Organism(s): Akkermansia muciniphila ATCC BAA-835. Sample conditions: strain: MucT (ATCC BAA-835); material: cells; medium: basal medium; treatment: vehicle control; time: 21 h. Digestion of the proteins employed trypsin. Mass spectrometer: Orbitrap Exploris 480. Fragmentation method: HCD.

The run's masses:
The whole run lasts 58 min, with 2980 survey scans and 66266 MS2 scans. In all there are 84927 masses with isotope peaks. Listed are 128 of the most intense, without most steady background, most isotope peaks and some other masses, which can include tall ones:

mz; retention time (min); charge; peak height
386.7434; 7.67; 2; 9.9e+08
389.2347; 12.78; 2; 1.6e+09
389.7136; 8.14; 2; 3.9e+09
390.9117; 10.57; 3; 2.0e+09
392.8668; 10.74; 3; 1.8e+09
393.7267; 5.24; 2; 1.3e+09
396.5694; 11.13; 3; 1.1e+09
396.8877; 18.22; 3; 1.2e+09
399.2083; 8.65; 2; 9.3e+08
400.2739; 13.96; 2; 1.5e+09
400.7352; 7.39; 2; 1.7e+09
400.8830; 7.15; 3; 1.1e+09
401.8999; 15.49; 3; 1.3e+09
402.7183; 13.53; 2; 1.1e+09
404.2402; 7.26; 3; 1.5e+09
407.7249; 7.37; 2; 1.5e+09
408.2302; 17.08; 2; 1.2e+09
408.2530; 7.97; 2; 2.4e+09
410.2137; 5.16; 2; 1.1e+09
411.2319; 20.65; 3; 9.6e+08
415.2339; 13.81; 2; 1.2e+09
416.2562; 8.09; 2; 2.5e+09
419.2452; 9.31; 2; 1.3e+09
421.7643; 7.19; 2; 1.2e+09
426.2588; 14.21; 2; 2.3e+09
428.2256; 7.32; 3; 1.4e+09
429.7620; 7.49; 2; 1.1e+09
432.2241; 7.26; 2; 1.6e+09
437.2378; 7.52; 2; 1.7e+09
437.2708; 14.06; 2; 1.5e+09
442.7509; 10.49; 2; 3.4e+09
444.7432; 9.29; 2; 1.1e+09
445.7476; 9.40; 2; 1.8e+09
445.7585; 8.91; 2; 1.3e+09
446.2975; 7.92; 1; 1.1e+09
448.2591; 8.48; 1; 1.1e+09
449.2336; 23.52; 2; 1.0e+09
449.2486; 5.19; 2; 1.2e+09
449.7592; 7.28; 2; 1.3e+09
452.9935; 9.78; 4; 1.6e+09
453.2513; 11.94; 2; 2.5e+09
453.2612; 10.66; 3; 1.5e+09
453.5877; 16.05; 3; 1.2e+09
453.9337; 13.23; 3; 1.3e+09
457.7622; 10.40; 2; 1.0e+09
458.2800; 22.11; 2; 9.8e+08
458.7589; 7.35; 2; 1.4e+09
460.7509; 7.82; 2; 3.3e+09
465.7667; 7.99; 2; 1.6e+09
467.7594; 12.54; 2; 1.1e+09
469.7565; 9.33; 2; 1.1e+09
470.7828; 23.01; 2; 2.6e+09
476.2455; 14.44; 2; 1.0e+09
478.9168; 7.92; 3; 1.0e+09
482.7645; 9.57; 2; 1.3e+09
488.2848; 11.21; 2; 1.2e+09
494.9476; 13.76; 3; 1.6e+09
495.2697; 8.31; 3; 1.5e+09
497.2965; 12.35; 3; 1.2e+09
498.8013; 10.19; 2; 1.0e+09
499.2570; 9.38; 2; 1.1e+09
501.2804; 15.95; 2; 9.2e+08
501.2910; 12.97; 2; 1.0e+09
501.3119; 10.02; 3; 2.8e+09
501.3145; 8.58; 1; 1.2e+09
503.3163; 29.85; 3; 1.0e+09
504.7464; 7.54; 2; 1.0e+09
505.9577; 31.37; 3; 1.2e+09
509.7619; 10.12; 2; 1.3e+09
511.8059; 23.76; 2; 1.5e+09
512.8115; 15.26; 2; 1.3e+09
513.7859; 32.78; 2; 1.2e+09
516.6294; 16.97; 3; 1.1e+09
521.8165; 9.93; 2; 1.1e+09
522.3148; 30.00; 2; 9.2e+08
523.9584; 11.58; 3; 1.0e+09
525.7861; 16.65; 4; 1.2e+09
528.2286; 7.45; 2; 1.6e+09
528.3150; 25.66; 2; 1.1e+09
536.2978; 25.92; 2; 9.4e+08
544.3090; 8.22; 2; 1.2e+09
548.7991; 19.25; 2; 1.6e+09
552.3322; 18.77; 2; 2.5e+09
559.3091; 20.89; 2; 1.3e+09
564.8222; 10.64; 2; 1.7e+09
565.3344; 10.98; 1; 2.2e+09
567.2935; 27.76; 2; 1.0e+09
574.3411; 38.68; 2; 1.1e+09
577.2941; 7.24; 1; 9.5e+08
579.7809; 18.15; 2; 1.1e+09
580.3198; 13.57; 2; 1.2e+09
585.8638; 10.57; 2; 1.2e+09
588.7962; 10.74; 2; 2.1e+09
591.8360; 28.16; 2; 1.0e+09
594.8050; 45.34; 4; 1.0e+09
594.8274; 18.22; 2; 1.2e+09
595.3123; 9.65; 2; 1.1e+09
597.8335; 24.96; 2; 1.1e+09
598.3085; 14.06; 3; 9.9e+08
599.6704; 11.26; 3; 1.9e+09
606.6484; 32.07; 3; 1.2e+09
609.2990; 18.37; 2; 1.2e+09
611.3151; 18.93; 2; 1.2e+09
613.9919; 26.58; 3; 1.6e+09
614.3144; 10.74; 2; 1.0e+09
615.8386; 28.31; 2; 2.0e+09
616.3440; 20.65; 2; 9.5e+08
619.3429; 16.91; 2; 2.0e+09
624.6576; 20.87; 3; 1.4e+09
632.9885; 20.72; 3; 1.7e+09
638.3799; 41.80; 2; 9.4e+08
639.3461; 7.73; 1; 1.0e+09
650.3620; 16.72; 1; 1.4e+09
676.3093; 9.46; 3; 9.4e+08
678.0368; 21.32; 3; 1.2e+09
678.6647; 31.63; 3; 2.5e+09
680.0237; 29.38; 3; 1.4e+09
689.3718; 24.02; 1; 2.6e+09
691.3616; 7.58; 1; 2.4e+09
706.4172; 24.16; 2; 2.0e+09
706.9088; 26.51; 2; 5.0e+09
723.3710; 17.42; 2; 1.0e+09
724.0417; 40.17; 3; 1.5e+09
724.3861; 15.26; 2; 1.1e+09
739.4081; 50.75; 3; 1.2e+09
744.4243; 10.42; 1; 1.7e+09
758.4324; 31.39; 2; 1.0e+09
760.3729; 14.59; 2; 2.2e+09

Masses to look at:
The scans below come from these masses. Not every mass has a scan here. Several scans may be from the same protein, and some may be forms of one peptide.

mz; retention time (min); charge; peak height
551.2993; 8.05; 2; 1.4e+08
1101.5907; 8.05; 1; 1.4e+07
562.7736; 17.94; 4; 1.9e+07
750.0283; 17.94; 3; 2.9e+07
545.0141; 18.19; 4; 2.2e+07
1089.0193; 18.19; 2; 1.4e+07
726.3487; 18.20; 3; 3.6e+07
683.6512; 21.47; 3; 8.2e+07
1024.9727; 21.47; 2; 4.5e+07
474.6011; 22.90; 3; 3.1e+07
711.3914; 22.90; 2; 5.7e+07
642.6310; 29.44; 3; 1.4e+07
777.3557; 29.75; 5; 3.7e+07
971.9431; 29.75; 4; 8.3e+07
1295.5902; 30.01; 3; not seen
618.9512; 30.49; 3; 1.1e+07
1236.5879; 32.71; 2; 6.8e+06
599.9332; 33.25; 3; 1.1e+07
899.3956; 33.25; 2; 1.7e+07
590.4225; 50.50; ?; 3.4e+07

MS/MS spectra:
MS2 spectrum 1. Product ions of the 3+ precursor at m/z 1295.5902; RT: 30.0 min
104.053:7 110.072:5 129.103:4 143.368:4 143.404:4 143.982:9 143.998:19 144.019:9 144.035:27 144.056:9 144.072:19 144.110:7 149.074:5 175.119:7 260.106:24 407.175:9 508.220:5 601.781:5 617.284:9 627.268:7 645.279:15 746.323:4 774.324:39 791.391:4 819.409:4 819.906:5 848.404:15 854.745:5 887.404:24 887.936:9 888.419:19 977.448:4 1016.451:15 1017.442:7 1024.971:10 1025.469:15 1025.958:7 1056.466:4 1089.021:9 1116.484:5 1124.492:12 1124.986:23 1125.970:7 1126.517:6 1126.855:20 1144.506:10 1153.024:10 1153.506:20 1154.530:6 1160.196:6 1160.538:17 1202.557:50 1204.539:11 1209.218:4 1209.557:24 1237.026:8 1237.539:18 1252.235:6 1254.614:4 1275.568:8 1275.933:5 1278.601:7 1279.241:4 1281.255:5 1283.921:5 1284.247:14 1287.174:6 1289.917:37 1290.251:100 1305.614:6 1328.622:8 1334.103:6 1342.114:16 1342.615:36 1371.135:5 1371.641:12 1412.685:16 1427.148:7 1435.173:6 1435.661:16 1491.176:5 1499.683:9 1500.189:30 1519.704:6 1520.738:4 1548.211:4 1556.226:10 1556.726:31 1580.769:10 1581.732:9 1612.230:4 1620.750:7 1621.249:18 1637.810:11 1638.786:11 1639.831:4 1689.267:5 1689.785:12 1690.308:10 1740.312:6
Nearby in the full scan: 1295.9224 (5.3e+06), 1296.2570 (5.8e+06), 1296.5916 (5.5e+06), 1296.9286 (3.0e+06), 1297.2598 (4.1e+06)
Peak assignments:
| m/z | ion |
|---|---|
| 175.119 | y1 +R |
| 791.391 | y6 |
| 848.404 | y7 +G |
| 977.448 | y8 +E |
| 1202.557 | y10 +PQ |
| 601.781 | y10^2 |
| 1412.685 | y12 +PI |
| 1580.769 | y14 +PA |
| 1637.810 | y15 +G |
| 819.409 | y15^2 |
| 887.936 | y16^2 +H |
| 1024.971 | y19^2 +GCN |
| 1089.021 | y20^2 +K |
| 1305.614 | y24^2 |
| 1371.135 | y25^2 +M |
| 1435.173 | y26^2 +Q |
| 1499.683 | y27^2 +E |
| 1556.226 | y28^2 +I |
| 1620.750 | y29^2 +E |
| 1689.267 | y30^2 +H |
| 1160.196 | y31^3 +T |
| 1209.218 | y32^3 +F |
| 260.106 | b2 +MQ |
| 407.175 | b3 +F |
| 508.220 | b4 +T |
| 645.279 | b5 +H |
| 774.324 | b6 +E |
| 887.404 | b7 +I |
| 1016.451 | b8 +E |
| 1144.506 | b9 +Q |
| 1275.568 | b10 +M |
| 1124.492 | b19^2 |
| 1237.026 | b22^2 +GPA |
| 1342.114 | b24^2 +PI |
| 1491.176 | y27-17^2 |
| 1612.230 | y29-17^2 |
| 627.268 | b5-18 |
| 1126.517 | b9-18 |
| 617.284 | a5 |
| 1289.917 | parent-17^3 |
| 104.053 | imm. M |
| 110.072 | imm. H |
| 819.906 | y15^2 13C |
| 1025.469 | y19^2 13C |
| 1124.986 | b19^2 13C |
| 1160.538 | y31^3 13C |
| 1290.251 | parent-17^3 13C |
| 1342.615 | b24^2 13C |
| 1371.641 | y25^2 13C |
| 1500.189 | y27^2 13C |
| 1556.726 | y28^2 13C |
| 1621.249 | y29^2 13C |
Peptide matches: {"MQFTHEIEQMCCVKKGCNHGPAPIPQEGNWTQSR": 0.99}

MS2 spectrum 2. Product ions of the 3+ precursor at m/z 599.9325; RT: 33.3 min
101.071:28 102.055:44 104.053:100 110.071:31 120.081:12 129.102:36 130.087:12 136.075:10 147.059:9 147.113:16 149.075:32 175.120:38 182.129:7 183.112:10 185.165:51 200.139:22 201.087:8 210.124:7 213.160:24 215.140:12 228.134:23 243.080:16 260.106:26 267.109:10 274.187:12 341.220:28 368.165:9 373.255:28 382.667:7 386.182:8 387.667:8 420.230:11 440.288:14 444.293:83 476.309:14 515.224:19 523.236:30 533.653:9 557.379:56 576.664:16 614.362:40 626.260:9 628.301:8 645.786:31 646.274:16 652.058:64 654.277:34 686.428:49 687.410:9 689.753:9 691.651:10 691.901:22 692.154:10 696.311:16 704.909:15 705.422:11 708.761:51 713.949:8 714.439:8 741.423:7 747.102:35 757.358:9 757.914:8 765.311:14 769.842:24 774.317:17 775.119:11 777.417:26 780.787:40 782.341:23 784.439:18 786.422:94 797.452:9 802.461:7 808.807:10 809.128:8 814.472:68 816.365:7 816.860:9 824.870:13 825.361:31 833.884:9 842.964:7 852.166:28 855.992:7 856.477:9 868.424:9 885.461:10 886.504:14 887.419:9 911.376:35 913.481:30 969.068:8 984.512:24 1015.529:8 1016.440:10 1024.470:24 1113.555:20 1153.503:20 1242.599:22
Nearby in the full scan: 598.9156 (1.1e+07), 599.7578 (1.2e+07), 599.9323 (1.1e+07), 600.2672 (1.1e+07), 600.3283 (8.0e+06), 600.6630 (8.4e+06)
Against scan 1, the neutral mass is about 2086.97 Da lighter. The peaks in common include scan 1's b2, b6, b7 and b8. Moved by the same mass, divided by the ion's charge: that scan's y30^2 to 645.786 (y10^2 here).
Peak assignments:
| m/z | ion |
|---|---|
| 147.113 | y1 +K |
| 420.230 | y3 +C(+71.04)V |
| 523.236 | y4 +C |
| 654.277 | y5 +M |
| 782.341 | y6 +Q |
| 911.376 | y7 +E |
| 1024.470 | y8 +I |
| 1153.503 | y9 +E |
| 645.786 | y10^2 +H |
| 696.311 | y11^2 +T |
| 769.842 | y12^2 +F |
| 833.884 | y13^2 +Q |
| 260.106 | b2 +MQ |
| 774.317 | b6 |
| 387.667 | b6^2 |
| 887.419 | b7 +I |
| 1016.440 | b8 +E |
| 129.102 | y1-18 |
| 130.087 | y1-17 |
| 765.311 | y6-17 |
| 824.870 | y13-18^2 |
| 825.361 | y13-17^2 |
| 243.080 | b2-17 |
| 386.182 | internal FTH |
| 515.224 | internal FTHE |
| 101.071 | imm. Q |
| 102.055 | imm. E |
| 104.053 | imm. M |
| 110.071 | imm. H |
| 120.081 | imm. F |
Peptide matches: {"MQFTHEIEQMCC(+71.04)VK": 0.75}

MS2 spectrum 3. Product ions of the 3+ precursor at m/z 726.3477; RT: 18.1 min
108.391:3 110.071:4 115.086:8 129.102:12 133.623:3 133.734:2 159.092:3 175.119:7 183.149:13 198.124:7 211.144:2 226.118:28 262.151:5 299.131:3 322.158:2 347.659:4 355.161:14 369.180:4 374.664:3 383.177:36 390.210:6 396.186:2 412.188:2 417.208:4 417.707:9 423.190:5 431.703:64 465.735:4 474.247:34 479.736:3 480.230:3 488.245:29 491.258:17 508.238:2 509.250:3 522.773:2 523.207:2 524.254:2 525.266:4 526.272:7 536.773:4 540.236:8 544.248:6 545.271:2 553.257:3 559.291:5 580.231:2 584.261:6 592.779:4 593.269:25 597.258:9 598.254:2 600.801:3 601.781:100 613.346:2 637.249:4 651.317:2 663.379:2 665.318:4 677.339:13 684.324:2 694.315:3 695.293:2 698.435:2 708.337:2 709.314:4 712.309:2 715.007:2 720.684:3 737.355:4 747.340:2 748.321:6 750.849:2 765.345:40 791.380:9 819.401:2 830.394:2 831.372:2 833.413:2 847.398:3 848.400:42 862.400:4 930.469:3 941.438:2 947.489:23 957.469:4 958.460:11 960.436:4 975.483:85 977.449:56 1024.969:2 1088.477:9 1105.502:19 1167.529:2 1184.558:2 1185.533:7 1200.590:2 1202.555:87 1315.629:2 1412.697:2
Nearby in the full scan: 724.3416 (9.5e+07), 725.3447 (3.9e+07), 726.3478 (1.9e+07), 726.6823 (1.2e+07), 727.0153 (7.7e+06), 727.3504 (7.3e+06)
Compared with scan 1, this peptide measures about 1707.73 Da lighter. Shared peaks include that scan's y6, y7, y8, y10, y10^2, y12, y15^2 and y19^2. Shifted by that mass, divided by the ion's charge: that scan's b24^2 to 488.245 (b10^2 here).
Peak assignments:
| m/z | ion |
|---|---|
| 175.119 | y1 +R |
| 262.151 | y2 +S |
| 390.210 | y3 +Q |
| 491.258 | y4 +T |
| 677.339 | y5 +W |
| 791.380 | y6 +N |
| 848.400 | y7 +G |
| 977.449 | y8 +E |
| 1105.502 | y9 +Q |
| 553.257 | y9^2 |
| 1202.555 | y10 +P |
| 601.781 | y10^2 |
| 1315.629 | y11 +I |
| 1412.697 | y12 +P |
| 819.401 | y15^2 +GPA |
| 1024.969 | y19^2 |
| 540.236 | b5 |
| 597.258 | b6 +G |
| 299.131 | b6^2 |
| 694.315 | b7 +P |
| 347.659 | b7^2 |
| 765.345 | b8 +A |
| 383.177 | b8^2 |
| 862.400 | b9 +P |
| 431.703 | b9^2 |
| 975.483 | b10 +I |
| 488.245 | b10^2 |
| 536.773 | b11^2 +P |
| 1200.590 | b12 +Q |
| 600.801 | b12^2 |
| 665.318 | b13^2 +E |
| 750.849 | b15^2 +GN |
| 958.460 | b18^2 +WTQ |
| 830.394 | y7-18 |
| 831.372 | y7-17 |
| 1088.477 | y9-17 |
| 544.248 | y9-18^2 |
| 1184.558 | y10-18 |
| 1185.533 | y10-17 |
| 592.779 | y10-18^2 |
| 593.269 | y10-17^2 |
| 523.207 | b5-17 |
| 580.231 | b6-17 |
| 747.340 | b8-18 |
| 748.321 | b8-17 |
| 374.664 | b8-17^2 |
| 423.190 | b9-17^2 |
| 957.469 | b10-18 |
| 479.736 | b10-17^2 |
| 737.355 | a8 |
| 947.489 | a10 |
| 183.149 | internal PI-28 |
| 198.124 | internal PQ-28 |
| 211.144 | internal PI |
| 226.118 | internal PQ |
| 355.161 | internal PQE |
| 712.309 | internal PQEGNW |
| 110.071 | imm. H |
| 159.092 | imm. W |
Peptide matches: {"KGCNHGPAPIPQEGNWTQSR": 0.99}

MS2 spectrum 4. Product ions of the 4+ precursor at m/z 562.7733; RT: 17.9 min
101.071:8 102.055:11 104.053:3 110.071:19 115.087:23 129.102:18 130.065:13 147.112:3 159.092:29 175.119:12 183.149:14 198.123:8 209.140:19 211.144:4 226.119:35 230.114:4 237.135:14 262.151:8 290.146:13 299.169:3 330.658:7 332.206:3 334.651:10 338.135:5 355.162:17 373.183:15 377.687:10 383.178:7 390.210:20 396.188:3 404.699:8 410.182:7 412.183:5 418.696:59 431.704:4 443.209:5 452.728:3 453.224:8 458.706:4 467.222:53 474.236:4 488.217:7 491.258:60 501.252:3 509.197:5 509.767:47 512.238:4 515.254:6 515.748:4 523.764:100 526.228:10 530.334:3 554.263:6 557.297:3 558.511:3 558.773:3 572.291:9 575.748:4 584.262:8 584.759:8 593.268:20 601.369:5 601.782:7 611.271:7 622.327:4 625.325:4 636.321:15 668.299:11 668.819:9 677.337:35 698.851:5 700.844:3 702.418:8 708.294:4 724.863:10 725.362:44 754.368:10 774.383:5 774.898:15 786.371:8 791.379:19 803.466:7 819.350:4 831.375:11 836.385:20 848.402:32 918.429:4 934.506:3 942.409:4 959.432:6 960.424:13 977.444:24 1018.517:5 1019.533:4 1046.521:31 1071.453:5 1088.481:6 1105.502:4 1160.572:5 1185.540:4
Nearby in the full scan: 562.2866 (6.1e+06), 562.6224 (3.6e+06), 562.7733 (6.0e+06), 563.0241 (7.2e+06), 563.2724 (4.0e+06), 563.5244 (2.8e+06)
Relative to scan 3, the neutral mass is about 71.04 Da heavier. The peaks in common include that scan's y3, y4, y5, y6, y7, y8, y9 and y10^2. Moved by the same mass, divided by the ion's charge: scan 3's b5 to 611.271, b6 to 668.299, b6^2 to 334.651, b7^2 to 383.178, b8 to 836.385.
Peak assignments:
| m/z | ion |
|---|---|
| 175.119 | y1 +R |
| 262.151 | y2 +S |
| 390.210 | y3 +Q |
| 491.258 | y4 +T |
| 677.337 | y5 +W |
| 791.379 | y6 +N |
| 848.402 | y7 +G |
| 977.444 | y8 +E |
| 1105.502 | y9 +Q |
| 601.782 | y10^2 +P |
| 611.271 | b5 |
| 668.299 | b6 +G |
| 334.651 | b6^2 |
| 383.178 | b7^2 +P |
| 836.385 | b8 +A |
| 418.696 | b8^2 |
| 467.222 | b9^2 +P |
| 1046.521 | b10 +I |
| 523.764 | b10^2 |
| 572.291 | b11^2 +P |
| 636.321 | b12^2 +Q |
| 700.844 | b13^2 +E |
| 786.371 | b15^2 +GN |
| 373.183 | y3-17 |
| 474.236 | y4-17 |
| 330.658 | y5-17^2 |
| 831.375 | y7-17 |
| 959.432 | y8-18 |
| 960.424 | y8-17 |
| 1088.481 | y9-17 |
| 1185.540 | y10-17 |
| 819.350 | b8-17 |
| 410.182 | b8-17^2 |
| 458.706 | b9-17^2 |
| 515.254 | b10-17^2 |
| 558.511 | parent-17^4 |
| 183.149 | internal PI-28 |
| 198.123 | internal PQ-28 |
| 211.144 | internal PI |
| 226.119 | internal PQ |
| 230.114 | internal TQ |
| 355.162 | internal PQE |
| 412.183 | internal PQEG |
| 526.228 | internal PQEGN |
| 101.071 | imm. Q |
| 102.055 | imm. E |
| 110.071 | imm. H |
| 159.092 | imm. W |
Peptide matches: {"KGC(+71.04)NHGPAPIPQEGNWTQSR": 0.70}

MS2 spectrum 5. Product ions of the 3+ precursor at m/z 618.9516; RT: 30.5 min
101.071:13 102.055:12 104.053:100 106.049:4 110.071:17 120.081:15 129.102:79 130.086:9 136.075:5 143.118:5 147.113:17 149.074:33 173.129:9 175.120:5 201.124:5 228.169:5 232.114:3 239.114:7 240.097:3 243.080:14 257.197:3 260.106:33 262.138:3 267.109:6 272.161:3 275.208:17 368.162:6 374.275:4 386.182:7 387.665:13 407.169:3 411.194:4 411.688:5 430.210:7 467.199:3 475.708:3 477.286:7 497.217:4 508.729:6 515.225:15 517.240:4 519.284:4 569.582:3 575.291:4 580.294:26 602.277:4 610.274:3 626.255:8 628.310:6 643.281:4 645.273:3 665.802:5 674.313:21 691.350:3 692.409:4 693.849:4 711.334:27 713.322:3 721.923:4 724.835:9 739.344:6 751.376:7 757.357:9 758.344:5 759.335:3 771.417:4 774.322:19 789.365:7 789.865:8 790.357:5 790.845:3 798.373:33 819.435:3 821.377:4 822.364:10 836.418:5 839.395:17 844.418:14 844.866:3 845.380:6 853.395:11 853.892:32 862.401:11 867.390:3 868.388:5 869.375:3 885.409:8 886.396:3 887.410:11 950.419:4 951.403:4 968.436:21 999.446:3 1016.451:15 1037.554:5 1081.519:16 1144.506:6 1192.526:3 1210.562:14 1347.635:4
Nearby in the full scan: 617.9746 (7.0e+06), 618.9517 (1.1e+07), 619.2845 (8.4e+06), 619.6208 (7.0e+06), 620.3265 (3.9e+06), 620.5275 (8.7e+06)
Against scan 1, the neutral mass is about 2029.92 Da lighter. Shared peaks include scan 1's b2, b6, b7, b8 and b9. Moved by the same mass, divided by the ion's charge: scan 1's y30^2 to 674.313 (y11^2 here).
Peak assignments:
| m/z | ion |
|---|---|
| 147.113 | y1 +K |
| 275.208 | y2 +K |
| 374.275 | y3 +V |
| 477.286 | y4 +C |
| 580.294 | y5 +C |
| 711.334 | y6 +M |
| 839.395 | y7 +Q |
| 968.436 | y8 +E |
| 1081.519 | y9 +I |
| 1210.562 | y10 +E |
| 674.313 | y11^2 +H |
| 724.835 | y12^2 +T |
| 798.373 | y13^2 +F |
| 862.401 | y14^2 +Q |
| 260.106 | b2 +MQ |
| 774.322 | b6 |
| 387.665 | b6^2 |
| 887.410 | b7 +I |
| 1016.451 | b8 +E |
| 508.729 | b8^2 |
| 1144.506 | b9 +Q |
| 129.102 | y1-18 |
| 130.086 | y1-17 |
| 257.197 | y2-18 |
| 822.364 | y7-17 |
| 411.688 | y7-17^2 |
| 950.419 | y8-18 |
| 951.403 | y8-17 |
| 665.802 | y11-17^2 |
| 789.365 | y13-18^2 |
| 789.865 | y13-17^2 |
| 853.395 | y14-18^2 |
| 853.892 | y14-17^2 |
| 243.080 | b2-17 |
| 232.114 | a2 |
| 228.169 | internal VK |
| 239.114 | internal TH |
| 267.109 | internal HE |
| 386.182 | internal FTH |
| 515.225 | internal FTHE |
| 101.071 | imm. Q |
| 102.055 | imm. E |
| 104.053 | imm. M |
| 110.071 | imm. H |
| 120.081 | imm. F |
Peptide matches: {"MQFTHEIEQMCCVKK": 0.99}

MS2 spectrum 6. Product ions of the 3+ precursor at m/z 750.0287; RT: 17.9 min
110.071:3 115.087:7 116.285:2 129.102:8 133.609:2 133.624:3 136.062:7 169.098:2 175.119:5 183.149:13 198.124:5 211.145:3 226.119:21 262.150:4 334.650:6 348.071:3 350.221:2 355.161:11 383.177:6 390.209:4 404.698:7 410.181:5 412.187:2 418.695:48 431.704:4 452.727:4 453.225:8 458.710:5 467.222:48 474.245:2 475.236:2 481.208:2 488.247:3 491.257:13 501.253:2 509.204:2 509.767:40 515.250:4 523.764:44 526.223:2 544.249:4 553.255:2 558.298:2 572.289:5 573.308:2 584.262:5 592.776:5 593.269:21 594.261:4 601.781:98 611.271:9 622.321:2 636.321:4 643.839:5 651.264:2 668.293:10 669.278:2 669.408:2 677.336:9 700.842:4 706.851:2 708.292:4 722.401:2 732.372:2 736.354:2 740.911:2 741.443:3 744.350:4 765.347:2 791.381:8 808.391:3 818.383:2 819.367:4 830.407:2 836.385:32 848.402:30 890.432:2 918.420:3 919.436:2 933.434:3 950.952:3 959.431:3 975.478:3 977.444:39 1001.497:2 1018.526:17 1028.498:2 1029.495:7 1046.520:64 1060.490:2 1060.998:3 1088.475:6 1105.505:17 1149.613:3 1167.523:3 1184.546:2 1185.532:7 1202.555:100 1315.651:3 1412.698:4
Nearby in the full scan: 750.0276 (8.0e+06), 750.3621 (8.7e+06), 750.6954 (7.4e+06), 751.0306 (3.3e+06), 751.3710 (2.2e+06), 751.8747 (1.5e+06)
Against scan 3, the neutral mass is about 71.04 Da heavier. Recurring here: scan 3's y7, y8, y9, y9^2, y10, y10^2, y11 and y12. Moved by the same mass, divided by the ion's charge: that scan's b5 to 611.271, b6 to 668.293, b6^2 to 334.650, b7 to 765.347, b7^2 to 383.177.
Peak assignments:
| m/z | ion |
|---|---|
| 175.119 | y1 +R |
| 262.150 | y2 +S |
| 390.209 | y3 +Q |
| 491.257 | y4 +T |
| 677.336 | y5 +W |
| 791.381 | y6 +N |
| 848.402 | y7 +G |
| 977.444 | y8 +E |
| 1105.505 | y9 +Q |
| 553.255 | y9^2 |
| 1202.555 | y10 +P |
| 601.781 | y10^2 |
| 1315.651 | y11 +I |
| 1412.698 | y12 +P |
| 706.851 | y12^2 |
| 1060.490 | y19^2 |
| 611.271 | b5 |
| 668.293 | b6 +G |
| 334.650 | b6^2 |
| 765.347 | b7 +P |
| 383.177 | b7^2 |
| 836.385 | b8 +A |
| 418.695 | b8^2 |
| 933.434 | b9 +P |
| 467.222 | b9^2 |
| 1046.520 | b10 +I |
| 523.764 | b10^2 |
| 572.289 | b11^2 +P |
| 636.321 | b12^2 +Q |
| 700.842 | b13^2 +E |
| 959.431 | y8-18 |
| 1088.475 | y9-17 |
| 544.249 | y9-18^2 |
| 1184.546 | y10-18 |
| 1185.532 | y10-17 |
| 592.776 | y10-18^2 |
| 169.098 | b2-17 |
| 651.264 | b6-17 |
| 410.181 | b8-17^2 |
| 458.710 | b9-17^2 |
| 1029.495 | b10-17 |
| 515.250 | b10-17^2 |
| 808.391 | a8 |
| 1018.526 | a10 |
| 744.350 | parent-17^3 |
| 183.149 | internal PI-28 |
| 198.124 | internal PQ-28 |
| 211.145 | internal PI |
| 226.119 | internal PQ |
| 355.161 | internal PQE |
| 526.223 | internal PQEGN |
| 622.321 | internal PIPQEG |
| 110.071 | imm. H |
| 1060.998 | y19^2 13C |
Peptide matches: {"KGC(+71.04)NHGPAPIPQEGNWTQSR": 0.70}

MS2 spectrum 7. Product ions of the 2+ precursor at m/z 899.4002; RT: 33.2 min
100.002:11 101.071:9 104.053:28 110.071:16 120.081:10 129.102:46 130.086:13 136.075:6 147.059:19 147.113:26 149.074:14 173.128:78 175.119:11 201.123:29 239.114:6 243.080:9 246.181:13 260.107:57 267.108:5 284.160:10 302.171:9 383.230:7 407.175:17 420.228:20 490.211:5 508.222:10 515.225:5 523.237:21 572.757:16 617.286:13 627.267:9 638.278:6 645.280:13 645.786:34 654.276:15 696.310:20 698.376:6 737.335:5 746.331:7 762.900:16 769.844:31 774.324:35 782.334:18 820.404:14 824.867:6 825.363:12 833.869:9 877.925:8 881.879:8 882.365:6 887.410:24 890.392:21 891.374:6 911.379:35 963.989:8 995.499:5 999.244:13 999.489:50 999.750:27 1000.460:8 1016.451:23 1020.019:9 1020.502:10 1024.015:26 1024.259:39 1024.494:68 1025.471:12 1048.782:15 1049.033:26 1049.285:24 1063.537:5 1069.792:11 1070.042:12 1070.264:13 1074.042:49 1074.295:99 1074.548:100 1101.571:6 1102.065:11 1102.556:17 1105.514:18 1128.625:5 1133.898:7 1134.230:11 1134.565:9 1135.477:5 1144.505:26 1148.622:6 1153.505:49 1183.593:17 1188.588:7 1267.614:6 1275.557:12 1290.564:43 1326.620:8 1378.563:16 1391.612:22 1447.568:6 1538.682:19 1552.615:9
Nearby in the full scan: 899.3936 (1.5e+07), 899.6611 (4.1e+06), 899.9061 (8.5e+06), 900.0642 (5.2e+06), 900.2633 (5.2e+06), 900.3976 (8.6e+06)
Against scan 5, the neutral mass is about 57.05 Da lighter. Shared peaks include that scan's b2, b6, b7, b8, b9 and y1. Shifted by that mass: that scan's y4 to 420.228 (y3 here), y5 to 523.237 (y4 here), y6 to 654.276 (y5 here), y7 to 782.334 (y6 here), y8 to 911.379 (y7 here).
Peak assignments:
| m/z | ion |
|---|---|
| 147.113 | y1 +K |
| 246.181 | y2 +V |
| 420.228 | y3 +C(+71.04) |
| 523.237 | y4 +C |
| 654.276 | y5 +M |
| 782.334 | y6 +Q |
| 911.379 | y7 +E |
| 1153.505 | y9 +EI |
| 1290.564 | y10 +H |
| 645.786 | y10^2 |
| 1391.612 | y11 +T |
| 696.310 | y11^2 |
| 1538.682 | y12 +F |
| 769.844 | y12^2 |
| 833.869 | y13^2 +Q |
| 260.107 | b2 +MQ |
| 407.175 | b3 +F |
| 508.222 | b4 +T |
| 645.280 | b5 +H |
| 774.324 | b6 +E |
| 887.410 | b7 +I |
| 1016.451 | b8 +E |
| 1144.505 | b9 +Q |
| 572.757 | b9^2 |
| 1275.557 | b10 +M |
| 638.278 | b10^2 |
| 1378.563 | b11 +C |
| 1552.615 | b12 +C(+71.04) |
| 129.102 | y1-18 |
| 130.086 | y1-17 |
| 824.867 | y13-18^2 |
| 825.363 | y13-17^2 |
| 243.080 | b2-17 |
| 490.211 | b4-18 |
| 627.267 | b5-18 |
| 617.286 | a5 |
| 746.331 | a6 |
| 890.392 | parent-18^2 |
| 239.114 | internal TH |
| 267.108 | internal HE |
| 515.225 | internal FTHE |
| 101.071 | imm. Q |
| 104.053 | imm. M |
| 110.071 | imm. H |
| 120.081 | imm. F |
Peptide matches: {"MQFTHEIEQMCC(+71.04)VK": 0.90}

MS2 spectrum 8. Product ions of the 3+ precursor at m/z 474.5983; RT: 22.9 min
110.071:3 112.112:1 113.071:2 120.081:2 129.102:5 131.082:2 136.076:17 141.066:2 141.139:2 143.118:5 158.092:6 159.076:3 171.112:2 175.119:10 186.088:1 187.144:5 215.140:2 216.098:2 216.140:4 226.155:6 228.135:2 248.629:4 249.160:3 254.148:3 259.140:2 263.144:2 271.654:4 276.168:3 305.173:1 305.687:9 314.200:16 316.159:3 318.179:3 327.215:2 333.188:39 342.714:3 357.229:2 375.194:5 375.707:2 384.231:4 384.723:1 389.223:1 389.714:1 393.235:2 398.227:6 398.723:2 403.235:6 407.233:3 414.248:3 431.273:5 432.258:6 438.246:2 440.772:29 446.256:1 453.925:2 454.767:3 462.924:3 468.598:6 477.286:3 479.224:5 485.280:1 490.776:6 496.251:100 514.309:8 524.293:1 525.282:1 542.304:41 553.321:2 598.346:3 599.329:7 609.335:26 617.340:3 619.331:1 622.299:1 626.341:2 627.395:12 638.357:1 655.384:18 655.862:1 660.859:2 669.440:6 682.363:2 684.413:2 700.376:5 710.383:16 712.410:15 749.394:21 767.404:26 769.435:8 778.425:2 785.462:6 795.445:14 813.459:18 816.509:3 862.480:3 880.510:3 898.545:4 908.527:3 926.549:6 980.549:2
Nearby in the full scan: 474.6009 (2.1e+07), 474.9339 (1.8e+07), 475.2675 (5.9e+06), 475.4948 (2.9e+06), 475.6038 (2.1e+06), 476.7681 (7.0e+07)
Peak assignments:
| m/z | ion |
|---|---|
| 175.119 | y1 +R |
| 276.168 | y2 +T |
| 333.188 | y3 +G |
| 496.251 | y4 +Y |
| 248.629 | y4^2 |
| 609.335 | y5 +L |
| 305.173 | y5^2 |
| 710.383 | y6 +T |
| 767.404 | y7 +G |
| 626.341 | y11^2 |
| 171.112 | b2 +GL |
| 327.215 | b3 +R |
| 414.248 | b4 +S |
| 542.304 | b5 +Q |
| 271.654 | b5^2 |
| 655.384 | b6 +I |
| 712.410 | b7 +G |
| 813.459 | b8 +T |
| 407.233 | b8^2 |
| 926.549 | b9 +L |
| 158.092 | y1-17 |
| 259.140 | y2-17 |
| 316.159 | y3-17 |
| 479.224 | y4-17 |
| 749.394 | y7-18 |
| 862.480 | y8-18 |
| 617.340 | y11-18^2 |
| 524.293 | b5-18 |
| 525.282 | b5-17 |
| 263.144 | b5-17^2 |
| 638.357 | b6-17 |
| 795.445 | b8-18 |
| 398.227 | b8-18^2 |
| 398.723 | b8-17^2 |
| 908.527 | b9-18 |
| 454.767 | b9-18^2 |
| 143.118 | a2 |
| 514.309 | a5 |
| 627.395 | a6 |
| 684.413 | a7 |
| 785.462 | a8 |
| 898.545 | a9 |
| 468.598 | parent-18^3 |
| 131.082 | internal GT-28 |
| 141.066 | internal GT-18 |
| 159.076 | internal GT |
| 187.144 | internal TL-28 |
| 215.140 | internal TL |
| 216.098 | internal SQ |
| 485.280 | internal LRSQ |
| 136.076 | imm. Y |
Peptide matches: {"GLRSQIGTLYGTR": 0.90}

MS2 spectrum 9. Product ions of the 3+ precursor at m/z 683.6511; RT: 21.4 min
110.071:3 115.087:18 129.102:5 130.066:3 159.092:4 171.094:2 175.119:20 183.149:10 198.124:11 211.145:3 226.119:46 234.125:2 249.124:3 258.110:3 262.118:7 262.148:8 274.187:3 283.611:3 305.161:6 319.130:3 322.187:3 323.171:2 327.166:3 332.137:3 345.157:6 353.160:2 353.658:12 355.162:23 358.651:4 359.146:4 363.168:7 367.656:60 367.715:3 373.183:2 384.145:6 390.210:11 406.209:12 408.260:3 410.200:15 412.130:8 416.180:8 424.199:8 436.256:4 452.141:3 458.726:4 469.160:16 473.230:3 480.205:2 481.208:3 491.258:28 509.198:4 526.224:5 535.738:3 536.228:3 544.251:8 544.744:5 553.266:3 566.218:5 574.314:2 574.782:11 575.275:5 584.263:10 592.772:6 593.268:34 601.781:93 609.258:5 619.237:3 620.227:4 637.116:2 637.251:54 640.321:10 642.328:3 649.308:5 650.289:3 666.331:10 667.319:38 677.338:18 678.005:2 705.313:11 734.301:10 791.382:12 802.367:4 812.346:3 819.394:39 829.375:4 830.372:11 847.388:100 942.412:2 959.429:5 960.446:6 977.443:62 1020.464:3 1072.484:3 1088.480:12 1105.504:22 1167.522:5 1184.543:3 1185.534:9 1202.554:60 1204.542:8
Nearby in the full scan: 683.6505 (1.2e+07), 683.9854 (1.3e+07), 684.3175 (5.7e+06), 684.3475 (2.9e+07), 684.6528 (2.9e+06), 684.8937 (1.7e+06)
Compared with scan 3, this peptide measures about 128.09 Da lighter. Recurring here: scan 3's y3, y4, y5, y6, y8, y9, y10 and y10^2. Moved by the same mass, divided by the ion's charge: scan 3's b6 to 469.160 (b5 here), b7 to 566.218 (b6 here), b7^2 to 283.611 (b6^2 here), b8 to 637.251 (b7 here), b8^2 to 319.130 (b7^2 here).
Peak assignments:
| m/z | ion |
|---|---|
| 175.119 | y1 +R |
| 262.148 | y2 +S |
| 390.210 | y3 +Q |
| 491.258 | y4 +T |
| 677.338 | y5 +W |
| 791.382 | y6 +N |
| 977.443 | y8 +EG |
| 1105.504 | y9 +Q |
| 1202.554 | y10 +P |
| 601.781 | y10^2 |
| 469.160 | b5 |
| 566.218 | b6 +P |
| 283.611 | b6^2 |
| 637.251 | b7 +A |
| 319.130 | b7^2 |
| 734.301 | b8 +P |
| 367.656 | b8^2 |
| 847.388 | b9 +I |
| 424.199 | b9^2 |
| 830.372 | b16^2 |
| 373.183 | y3-17 |
| 959.429 | y8-18 |
| 1088.480 | y9-17 |
| 544.251 | y9-18^2 |
| 544.744 | y9-17^2 |
| 1184.543 | y10-18 |
| 1185.534 | y10-17 |
| 593.268 | y10-17^2 |
| 452.141 | b5-17 |
| 619.237 | b7-18 |
| 620.227 | b7-17 |
| 358.651 | b8-18^2 |
| 359.146 | b8-17^2 |
| 829.375 | b9-18 |
| 609.258 | a7 |
| 819.394 | a9 |
| 183.149 | internal PI-28 |
| 198.124 | internal PQ-28 |
| 211.145 | internal PI |
| 226.119 | internal PQ |
| 258.110 | internal QE |
| 323.171 | internal GPAP |
| 355.162 | internal PQE |
| 436.256 | internal PIPQ |
| 526.224 | internal PQEGN |
| 110.071 | imm. H |
| 159.092 | imm. W |
Peptide matches: {"GCNHGPAPIPQEGNWTQSR": 0.99}

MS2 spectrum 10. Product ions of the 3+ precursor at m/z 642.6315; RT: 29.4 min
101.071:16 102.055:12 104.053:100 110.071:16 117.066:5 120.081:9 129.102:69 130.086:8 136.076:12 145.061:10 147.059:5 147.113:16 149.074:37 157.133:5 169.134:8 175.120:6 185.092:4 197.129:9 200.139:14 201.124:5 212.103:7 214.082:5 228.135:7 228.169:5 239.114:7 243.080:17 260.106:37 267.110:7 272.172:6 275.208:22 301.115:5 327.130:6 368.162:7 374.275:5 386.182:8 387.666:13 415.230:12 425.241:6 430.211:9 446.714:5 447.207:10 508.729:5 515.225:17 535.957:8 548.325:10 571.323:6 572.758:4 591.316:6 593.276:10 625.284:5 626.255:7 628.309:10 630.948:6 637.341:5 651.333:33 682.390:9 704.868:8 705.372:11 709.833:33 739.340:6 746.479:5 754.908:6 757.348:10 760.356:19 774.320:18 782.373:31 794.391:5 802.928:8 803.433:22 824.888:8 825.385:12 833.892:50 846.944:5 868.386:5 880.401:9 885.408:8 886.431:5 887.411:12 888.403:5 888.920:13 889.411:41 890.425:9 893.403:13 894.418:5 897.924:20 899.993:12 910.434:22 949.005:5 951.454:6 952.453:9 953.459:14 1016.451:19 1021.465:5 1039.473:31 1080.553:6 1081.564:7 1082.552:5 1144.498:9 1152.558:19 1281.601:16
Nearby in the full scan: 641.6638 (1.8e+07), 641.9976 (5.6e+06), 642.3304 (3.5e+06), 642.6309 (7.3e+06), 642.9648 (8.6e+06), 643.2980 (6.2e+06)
Relative to scan 5, this peptide measures about 71.04 Da heavier. Recurring here: that scan's b6, b6^2, b7, b8, b8^2, y1, y2 and y3. Shifted by that mass: that scan's y4 to 548.325, y5 to 651.333, y6 to 782.373, y7 to 910.434, y8 to 1039.473.
Peak assignments:
| m/z | ion |
|---|---|
| 147.113 | y1 +K |
| 275.208 | y2 +K |
| 374.275 | y3 +V |
| 548.325 | y4 +C(+71.04) |
| 651.333 | y5 +C |
| 782.373 | y6 +M |
| 910.434 | y7 +Q |
| 1039.473 | y8 +E |
| 1152.558 | y9 +I |
| 1281.601 | y10 +E |
| 709.833 | y11^2 +H |
| 760.356 | y12^2 +T |
| 833.892 | y13^2 +F |
| 897.924 | y14^2 +Q |
| 260.106 | b2 +MQ |
| 774.320 | b6 |
| 387.666 | b6^2 |
| 887.411 | b7 +I |
| 1016.451 | b8 +E |
| 508.729 | b8^2 |
| 572.758 | b9^2 +Q |
| 129.102 | y1-18 |
| 130.086 | y1-17 |
| 893.403 | y7-17 |
| 447.207 | y7-17^2 |
| 1021.465 | y8-18 |
| 824.888 | y13-18^2 |
| 825.385 | y13-17^2 |
| 888.920 | y14-18^2 |
| 889.411 | y14-17^2 |
| 243.080 | b2-17 |
| 228.169 | internal VK |
| 239.114 | internal TH |
| 267.110 | internal HE |
| 386.182 | internal FTH |
| 515.225 | internal FTHE |
| 101.071 | imm. Q |
| 102.055 | imm. E |
| 104.053 | imm. M |
| 110.071 | imm. H |
| 120.081 | imm. F |
Peptide matches: {"MQFTHEIEQMCC(+71.04)VKK": 0.90}

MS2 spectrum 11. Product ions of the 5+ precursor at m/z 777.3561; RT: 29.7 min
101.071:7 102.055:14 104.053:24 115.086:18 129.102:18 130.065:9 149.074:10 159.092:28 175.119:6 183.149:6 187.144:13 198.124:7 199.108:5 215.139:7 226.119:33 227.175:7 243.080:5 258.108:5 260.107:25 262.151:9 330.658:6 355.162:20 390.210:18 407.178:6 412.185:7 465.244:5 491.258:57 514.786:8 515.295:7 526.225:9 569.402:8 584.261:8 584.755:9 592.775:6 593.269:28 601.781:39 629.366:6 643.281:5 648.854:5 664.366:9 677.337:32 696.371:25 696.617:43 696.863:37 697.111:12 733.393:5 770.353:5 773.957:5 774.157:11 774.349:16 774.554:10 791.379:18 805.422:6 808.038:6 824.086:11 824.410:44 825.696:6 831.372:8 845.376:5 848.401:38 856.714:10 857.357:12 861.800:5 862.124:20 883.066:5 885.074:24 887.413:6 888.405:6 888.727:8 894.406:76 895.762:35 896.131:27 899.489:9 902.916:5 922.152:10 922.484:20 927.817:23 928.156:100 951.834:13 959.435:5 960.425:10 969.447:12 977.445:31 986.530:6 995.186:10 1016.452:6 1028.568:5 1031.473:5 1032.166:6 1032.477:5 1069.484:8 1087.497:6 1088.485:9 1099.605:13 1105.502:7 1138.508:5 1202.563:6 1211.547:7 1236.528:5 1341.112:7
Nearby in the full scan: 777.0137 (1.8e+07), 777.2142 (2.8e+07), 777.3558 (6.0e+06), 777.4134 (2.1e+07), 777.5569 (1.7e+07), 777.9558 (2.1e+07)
Peak assignments: none
Peptide matches: none found

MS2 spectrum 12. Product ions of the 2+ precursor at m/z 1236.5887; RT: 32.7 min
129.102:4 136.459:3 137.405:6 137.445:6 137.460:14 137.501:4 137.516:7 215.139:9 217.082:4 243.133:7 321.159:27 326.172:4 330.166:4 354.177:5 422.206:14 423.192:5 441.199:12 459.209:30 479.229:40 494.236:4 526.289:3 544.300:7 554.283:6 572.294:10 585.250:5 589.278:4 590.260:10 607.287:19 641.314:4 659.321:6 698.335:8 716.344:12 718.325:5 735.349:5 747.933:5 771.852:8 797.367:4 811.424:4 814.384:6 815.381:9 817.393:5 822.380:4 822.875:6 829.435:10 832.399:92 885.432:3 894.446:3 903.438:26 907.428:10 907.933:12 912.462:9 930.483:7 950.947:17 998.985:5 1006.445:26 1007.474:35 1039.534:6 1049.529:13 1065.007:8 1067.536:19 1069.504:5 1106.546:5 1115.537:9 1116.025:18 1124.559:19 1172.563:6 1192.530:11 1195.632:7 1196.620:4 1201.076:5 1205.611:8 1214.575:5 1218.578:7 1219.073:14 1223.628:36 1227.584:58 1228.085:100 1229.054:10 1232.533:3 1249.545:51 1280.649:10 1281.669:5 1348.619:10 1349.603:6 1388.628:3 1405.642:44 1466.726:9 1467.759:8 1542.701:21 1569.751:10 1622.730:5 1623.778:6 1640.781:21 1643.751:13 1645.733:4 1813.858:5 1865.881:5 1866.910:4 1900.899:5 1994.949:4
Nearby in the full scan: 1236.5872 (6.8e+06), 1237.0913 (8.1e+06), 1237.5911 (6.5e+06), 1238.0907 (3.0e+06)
Peak assignments:
| m/z | ion |
|---|---|
| 321.159 | y2 +C(+71.04)K |
| 422.206 | y3 +T |
| 479.229 | y4 +G |
| 607.287 | y5 +Q |
| 735.349 | y6 +Q |
| 832.399 | y7 +P |
| 903.438 | y8 +A |
| 1006.445 | y9 +C |
| 1192.530 | y10 +W |
| 1249.545 | y11 +G |
| 1348.619 | y12 +V |
| 1405.642 | y13 +G |
| 1542.701 | y14 +H |
| 771.852 | y14^2 |
| 1643.751 | y15 +T |
| 822.380 | y15^2 |
| 1813.858 | y17 +GL |
| 907.428 | y17^2 |
| 1900.899 | y18 +S |
| 950.947 | y18^2 |
| 1007.474 | y19^2 +I |
| 1065.007 | y20^2 +D |
| 1115.537 | y21^2 +T |
| 243.133 | b2 +EI |
| 459.209 | b4 +TD |
| 572.294 | b5 +I |
| 659.321 | b6 +S |
| 716.344 | b7 +G |
| 829.435 | b8 +L |
| 930.483 | b9 +T |
| 1067.536 | b10 +H |
| 1124.559 | b11 +G |
| 1223.628 | b12 +V |
| 1280.649 | b13 +G |
| 1466.726 | b14 +W |
| 1569.751 | b15 +C |
| 1640.781 | b16 +A |
| 1865.881 | b18 +PQ |
| 129.102 | y1-18 |
| 589.278 | y5-18 |
| 590.260 | y5-17 |
| 718.325 | y6-17 |
| 814.384 | y7-18 |
| 815.381 | y7-17 |
| 885.432 | y8-18 |
| 1232.533 | y11-17 |
| 1388.628 | y13-17 |
| 998.985 | y19-17^2 |
| 326.172 | b3-18 |
| 441.199 | b4-18 |
| 554.283 | b5-18 |
| 641.314 | b6-18 |
| 698.335 | b7-18 |
| 811.424 | b8-18 |
| 912.462 | b9-18 |
| 1049.529 | b10-18 |
| 1106.546 | b11-18 |
| 1205.611 | b12-18 |
| 215.139 | a2 |
| 544.300 | a5 |
| 1195.632 | a12 |
| 1227.584 | parent-18^2 |
| 1228.085 | parent-17^2 |
| 217.082 | internal TD |
| 330.166 | internal ITD |
| 354.177 | internal PQQ |
| 822.875 | y15^2 13C |
| 907.933 | y17^2 13C |
Peptide matches: {"EITDISGLTHGVGWCAPQQGTC(+71.04)K": 0.75}

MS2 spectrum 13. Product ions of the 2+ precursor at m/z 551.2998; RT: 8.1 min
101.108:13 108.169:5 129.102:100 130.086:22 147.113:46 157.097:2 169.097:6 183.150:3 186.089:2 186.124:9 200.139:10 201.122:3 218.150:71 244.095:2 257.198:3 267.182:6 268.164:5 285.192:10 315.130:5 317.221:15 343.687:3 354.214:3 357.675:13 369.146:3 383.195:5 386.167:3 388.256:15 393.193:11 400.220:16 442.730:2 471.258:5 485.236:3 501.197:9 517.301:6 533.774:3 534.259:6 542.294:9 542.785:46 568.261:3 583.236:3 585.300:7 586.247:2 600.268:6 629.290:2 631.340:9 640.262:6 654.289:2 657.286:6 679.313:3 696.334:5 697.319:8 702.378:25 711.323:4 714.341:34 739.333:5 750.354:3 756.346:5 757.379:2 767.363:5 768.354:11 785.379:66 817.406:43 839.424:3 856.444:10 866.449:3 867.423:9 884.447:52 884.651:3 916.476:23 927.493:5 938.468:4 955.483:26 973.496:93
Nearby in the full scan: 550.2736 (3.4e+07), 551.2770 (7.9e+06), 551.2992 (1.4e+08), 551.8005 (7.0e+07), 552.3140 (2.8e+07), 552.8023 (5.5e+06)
Peak assignments:
| m/z | ion |
|---|---|
| 147.113 | y1 +K |
| 218.150 | y2 +A |
| 317.221 | y3 +V |
| 388.256 | y4 +A |
| 517.301 | y5 +E |
| 631.340 | y6 +N |
| 702.378 | y7 +A |
| 817.406 | y8 +D |
| 916.476 | y9 +V |
| 973.496 | y10 +G |
| 186.124 | b2 +KG |
| 285.192 | b3 +V |
| 400.220 | b4 +D |
| 471.258 | b5 +A |
| 585.300 | b6 +N |
| 714.341 | b7 +E |
| 357.675 | b7^2 |
| 785.379 | b8 +A |
| 393.193 | b8^2 |
| 884.447 | b9 +V |
| 442.730 | b9^2 |
| 955.483 | b10 +A |
| 129.102 | y1-18 |
| 130.086 | y1-17 |
| 200.139 | y2-18 |
| 201.122 | y2-17 |
| 169.097 | b2-17 |
| 267.182 | b3-18 |
| 268.164 | b3-17 |
| 383.195 | b4-17 |
| 696.334 | b7-18 |
| 697.319 | b7-17 |
| 767.363 | b8-18 |
| 768.354 | b8-17 |
| 867.423 | b9-17 |
| 101.108 | a1 |
| 257.198 | a3 |
| 757.379 | a8 |
| 927.493 | a10 |
| 542.294 | parent-18^2 |
| 542.785 | parent-17^2 |
| 157.097 | internal GV |
| 186.089 | internal AN |
| 244.095 | internal NE |
| 315.130 | internal ANE |
| 386.167 | internal ANEA |
Peptide matches: {"KGVDANEAVAK": 0.99}

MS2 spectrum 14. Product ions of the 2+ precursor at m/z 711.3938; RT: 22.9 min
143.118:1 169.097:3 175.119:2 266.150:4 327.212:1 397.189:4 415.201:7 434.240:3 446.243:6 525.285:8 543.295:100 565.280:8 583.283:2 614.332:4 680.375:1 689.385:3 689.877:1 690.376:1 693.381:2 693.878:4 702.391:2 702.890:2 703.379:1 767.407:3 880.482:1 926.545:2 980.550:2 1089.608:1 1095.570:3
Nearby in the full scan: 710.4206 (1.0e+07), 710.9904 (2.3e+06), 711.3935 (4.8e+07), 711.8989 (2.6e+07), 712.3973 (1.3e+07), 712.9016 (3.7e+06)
Same neutral mass as scan 8, at another charge and at about the same time. Recurring here: scan 8's b3, b9, y1 and y7.
Peak assignments:
| m/z | ion |
|---|---|
| 175.119 | y1 +R |
| 767.407 | y7 |
| 880.482 | y8 +I |
| 1095.570 | y10 +SQ |
| 327.212 | b3 +GLR |
| 926.545 | b9 |
| 1089.608 | b10 +Y |
| 525.285 | b5-17 |
| 143.118 | a2 |
| 702.391 | parent-18^2 |
| 702.890 | parent-17^2 |
Peptide matches: {"GLRSQIGTLYGTR": 0.90}

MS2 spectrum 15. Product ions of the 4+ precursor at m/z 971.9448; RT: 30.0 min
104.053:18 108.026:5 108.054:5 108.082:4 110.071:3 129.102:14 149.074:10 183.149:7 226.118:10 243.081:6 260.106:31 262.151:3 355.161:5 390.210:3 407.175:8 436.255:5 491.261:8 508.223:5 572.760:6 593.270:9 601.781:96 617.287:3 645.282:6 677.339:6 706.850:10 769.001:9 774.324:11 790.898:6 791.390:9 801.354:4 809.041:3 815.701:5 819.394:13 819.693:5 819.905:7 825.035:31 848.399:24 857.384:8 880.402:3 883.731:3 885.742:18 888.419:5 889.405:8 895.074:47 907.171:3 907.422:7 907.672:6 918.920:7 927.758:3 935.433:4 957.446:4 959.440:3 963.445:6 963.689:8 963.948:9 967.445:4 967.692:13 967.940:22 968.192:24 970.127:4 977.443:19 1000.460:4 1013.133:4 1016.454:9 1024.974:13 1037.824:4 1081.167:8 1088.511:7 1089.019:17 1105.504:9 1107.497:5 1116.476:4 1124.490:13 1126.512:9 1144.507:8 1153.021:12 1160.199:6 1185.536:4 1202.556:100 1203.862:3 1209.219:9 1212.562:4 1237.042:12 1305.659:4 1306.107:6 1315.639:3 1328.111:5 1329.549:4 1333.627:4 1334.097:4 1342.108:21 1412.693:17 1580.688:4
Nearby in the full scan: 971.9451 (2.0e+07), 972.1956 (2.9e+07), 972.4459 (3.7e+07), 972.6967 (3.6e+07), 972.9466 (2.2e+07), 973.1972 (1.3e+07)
The same neutral mass as scan 1, in a different charge state and at about the same time. The peaks in common include that scan's y8, y10, y10^2, y12, y19^2, y20^2, y31^3 and y32^3.
Peak assignments:
| m/z | ion |
|---|---|
| 262.151 | y2 +SR |
| 390.210 | y3 +Q |
| 491.261 | y4 +T |
| 677.339 | y5 +W |
| 848.399 | y7 +GN |
| 977.443 | y8 +E |
| 1105.504 | y9 +Q |
| 1202.556 | y10 +P |
| 601.781 | y10^2 |
| 1315.639 | y11 +I |
| 1412.693 | y12 +P |
| 706.850 | y12^2 |
| 790.898 | y14^2 +PA |
| 1024.974 | y19^2 |
| 1089.019 | y20^2 +K |
| 1037.824 | y28^3 |
| 1126.512 | y30^3 +HE |
| 1160.199 | y31^3 +T |
| 1209.219 | y32^3 +F |
| 907.171 | y32^4 |
| 260.106 | b2 +MQ |
| 407.175 | b3 +F |
| 508.223 | b4 +T |
| 645.282 | b5 +H |
| 774.324 | b6 +E |
| 1016.454 | b8 +IE |
| 1144.507 | b9 +Q |
| 572.760 | b9^2 |
| 918.920 | b15^2 |
| 1124.490 | b19^2 |
| 769.001 | b20^3 +G |
| 801.354 | b21^3 +P |
| 1237.042 | b22^2 +A |
| 825.035 | b22^3 |
| 857.384 | b23^3 +P |
| 1342.108 | b24^2 +I |
| 895.074 | b24^3 |
| 1013.133 | b27^3 +PQE |
| 959.440 | y8-18 |
| 1185.536 | y10-17 |
| 593.270 | y10-17^2 |
| 243.081 | b2-17 |
| 617.287 | a5 |
| 967.445 | parent-18^4 |
| 967.692 | parent-17^4 |
| 226.118 | internal PQ |
| 355.161 | internal PQE |
| 436.255 | internal PIPQ |
| 104.053 | imm. M |
| 110.071 | imm. H |
| 907.422 | y32^4 13C |
| 907.672 | y32^4 13C2 |
| 967.940 | parent-17^4 13C |
| 968.192 | parent-17^4 13C2 |
Peptide matches: {"MQFTHEIEQMCCVKKGCNHGPAPIPQEGNWTQSR": 0.99}

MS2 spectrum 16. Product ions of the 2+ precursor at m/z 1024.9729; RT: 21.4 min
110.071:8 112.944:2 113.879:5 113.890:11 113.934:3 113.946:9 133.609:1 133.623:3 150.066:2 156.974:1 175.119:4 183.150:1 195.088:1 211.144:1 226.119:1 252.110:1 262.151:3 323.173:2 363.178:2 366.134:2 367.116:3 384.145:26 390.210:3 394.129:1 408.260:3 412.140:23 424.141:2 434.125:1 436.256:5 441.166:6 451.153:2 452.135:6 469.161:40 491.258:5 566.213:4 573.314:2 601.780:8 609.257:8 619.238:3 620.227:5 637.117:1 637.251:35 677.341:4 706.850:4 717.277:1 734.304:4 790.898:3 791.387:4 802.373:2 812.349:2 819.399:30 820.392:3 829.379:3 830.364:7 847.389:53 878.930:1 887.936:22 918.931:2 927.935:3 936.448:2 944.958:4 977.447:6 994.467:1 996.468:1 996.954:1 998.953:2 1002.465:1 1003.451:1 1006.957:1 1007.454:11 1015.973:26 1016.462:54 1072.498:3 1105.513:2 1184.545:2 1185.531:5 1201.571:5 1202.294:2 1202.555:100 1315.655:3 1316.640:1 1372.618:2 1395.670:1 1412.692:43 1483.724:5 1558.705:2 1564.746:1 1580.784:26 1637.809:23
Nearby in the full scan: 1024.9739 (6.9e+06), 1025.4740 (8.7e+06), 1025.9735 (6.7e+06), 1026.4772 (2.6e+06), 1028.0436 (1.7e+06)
The same neutral mass as scan 9, in a different charge state and at about the same time. Recurring here: scan 9's y3, y4, y5, y6, y8, y9, y10 and y10^2.
Peak assignments:
| m/z | ion |
|---|---|
| 175.119 | y1 +R |
| 262.151 | y2 +S |
| 390.210 | y3 +Q |
| 491.258 | y4 +T |
| 677.341 | y5 +W |
| 791.387 | y6 +N |
| 977.447 | y8 +EG |
| 1105.513 | y9 +Q |
| 1202.555 | y10 +P |
| 601.780 | y10^2 |
| 1315.655 | y11 +I |
| 1412.692 | y12 +P |
| 706.850 | y12^2 |
| 1483.724 | y13 +A |
| 1580.784 | y14 +P |
| 790.898 | y14^2 |
| 1637.809 | y15 +G |
| 819.399 | y15^2 |
| 887.936 | y16^2 +H |
| 944.958 | y17^2 +N |
| 996.468 | y18^2 +C |
| 412.140 | b4 |
| 469.161 | b5 +G |
| 566.213 | b6 +P |
| 637.251 | b7 +A |
| 734.304 | b8 +P |
| 847.389 | b9 +I |
| 1072.498 | b11 +PQ |
| 1372.618 | b14 +EGN |
| 1558.705 | b15 +W |
| 830.364 | b16^2 +T |
| 1184.545 | y10-18 |
| 1185.531 | y10-17 |
| 1395.670 | y12-17 |
| 878.930 | y16-18^2 |
| 936.448 | y17-17^2 |
| 394.129 | b4-18 |
| 451.153 | b5-18 |
| 452.135 | b5-17 |
| 619.238 | b7-18 |
| 620.227 | b7-17 |
| 717.277 | b8-17 |
| 829.379 | b9-18 |
| 384.145 | a4 |
| 441.166 | a5 |
| 609.257 | a7 |
| 1015.973 | parent-18^2 |
| 1016.462 | parent-17^2 |
| 183.150 | internal PI-28 |
| 195.088 | internal HG |
| 211.144 | internal PI |
| 226.119 | internal PQ |
| 252.110 | internal NH |
| 323.173 | internal GPAP |
| 363.178 | internal HGPA |
| 436.256 | internal PIPQ |
| 110.071 | imm. H |
Peptide matches: {"GCNHGPAPIPQEGNWTQSR": 0.99}

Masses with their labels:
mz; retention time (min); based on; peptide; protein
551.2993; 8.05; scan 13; KGVDANEAVAK; NIF system FeS cluster assembly NifU N-terminal domain-containing protein (B2UNK0)
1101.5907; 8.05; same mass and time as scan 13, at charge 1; KGVDANEAVAK; NIF system FeS cluster assembly NifU N-terminal domain-containing protein (B2UNK0)
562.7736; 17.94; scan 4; KGC(+71.04)NHGPAPIPQEGNWTQSR (uncertain); NIF system FeS cluster assembly NifU N-terminal domain-containing protein (B2UNK0), if the peptide is right
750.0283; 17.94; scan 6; KGC(+71.04)NHGPAPIPQEGNWTQSR (uncertain); NIF system FeS cluster assembly NifU N-terminal domain-containing protein (B2UNK0), if the peptide is right
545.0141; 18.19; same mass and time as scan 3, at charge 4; KGCNHGPAPIPQEGNWTQSR; NIF system FeS cluster assembly NifU N-terminal domain-containing protein (B2UNK0)
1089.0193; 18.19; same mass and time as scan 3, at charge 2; KGCNHGPAPIPQEGNWTQSR; NIF system FeS cluster assembly NifU N-terminal domain-containing protein (B2UNK0)
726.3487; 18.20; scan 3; KGCNHGPAPIPQEGNWTQSR; NIF system FeS cluster assembly NifU N-terminal domain-containing protein (B2UNK0)
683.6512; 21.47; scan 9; GCNHGPAPIPQEGNWTQSR; NIF system FeS cluster assembly NifU N-terminal domain-containing protein (B2UNK0)
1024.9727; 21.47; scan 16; GCNHGPAPIPQEGNWTQSR; NIF system FeS cluster assembly NifU N-terminal domain-containing protein (B2UNK0)
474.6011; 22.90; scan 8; GLRSQIGTLYGTR; NIF system FeS cluster assembly NifU N-terminal domain-containing protein (B2UNK0)
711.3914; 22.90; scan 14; GLRSQIGTLYGTR; NIF system FeS cluster assembly NifU N-terminal domain-containing protein (B2UNK0)
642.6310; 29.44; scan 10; MQFTHEIEQMCC(+71.04)VKK; NIF system FeS cluster assembly NifU N-terminal domain-containing protein (B2UNK0)
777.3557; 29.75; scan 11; no label; -
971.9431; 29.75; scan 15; MQFTHEIEQMCCVKKGCNHGPAPIPQEGNWTQSR; NIF system FeS cluster assembly NifU N-terminal domain-containing protein (B2UNK0)
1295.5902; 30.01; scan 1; MQFTHEIEQMCCVKKGCNHGPAPIPQEGNWTQSR; NIF system FeS cluster assembly NifU N-terminal domain-containing protein (B2UNK0)
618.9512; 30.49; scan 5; MQFTHEIEQMCCVKK; NIF system FeS cluster assembly NifU N-terminal domain-containing protein (B2UNK0)
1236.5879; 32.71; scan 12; EITDISGLTHGVGWCAPQQGTC(+71.04)K (uncertain); NIF system FeS cluster assembly NifU N-terminal domain-containing protein (B2UNK0), if the peptide is right
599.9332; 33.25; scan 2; MQFTHEIEQMCC(+71.04)VK (uncertain); NIF system FeS cluster assembly NifU N-terminal domain-containing protein (B2UNK0), if the peptide is right
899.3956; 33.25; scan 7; MQFTHEIEQMCC(+71.04)VK; NIF system FeS cluster assembly NifU N-terminal domain-containing protein (B2UNK0)
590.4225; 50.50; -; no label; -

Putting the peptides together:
- Scans 1, 3, 5, 7, 8, 9, 10, 13, 14, 15 and 16: 7 peptides of NIF system FeS cluster assembly NifU N-terminal domain-containing protein (Amuc_1902, B2UNK0). These scans cover residues 1-34, 146-158 and 200-210 of its 230 residues. Scans 2, 4, 6 and 12 may belong here too.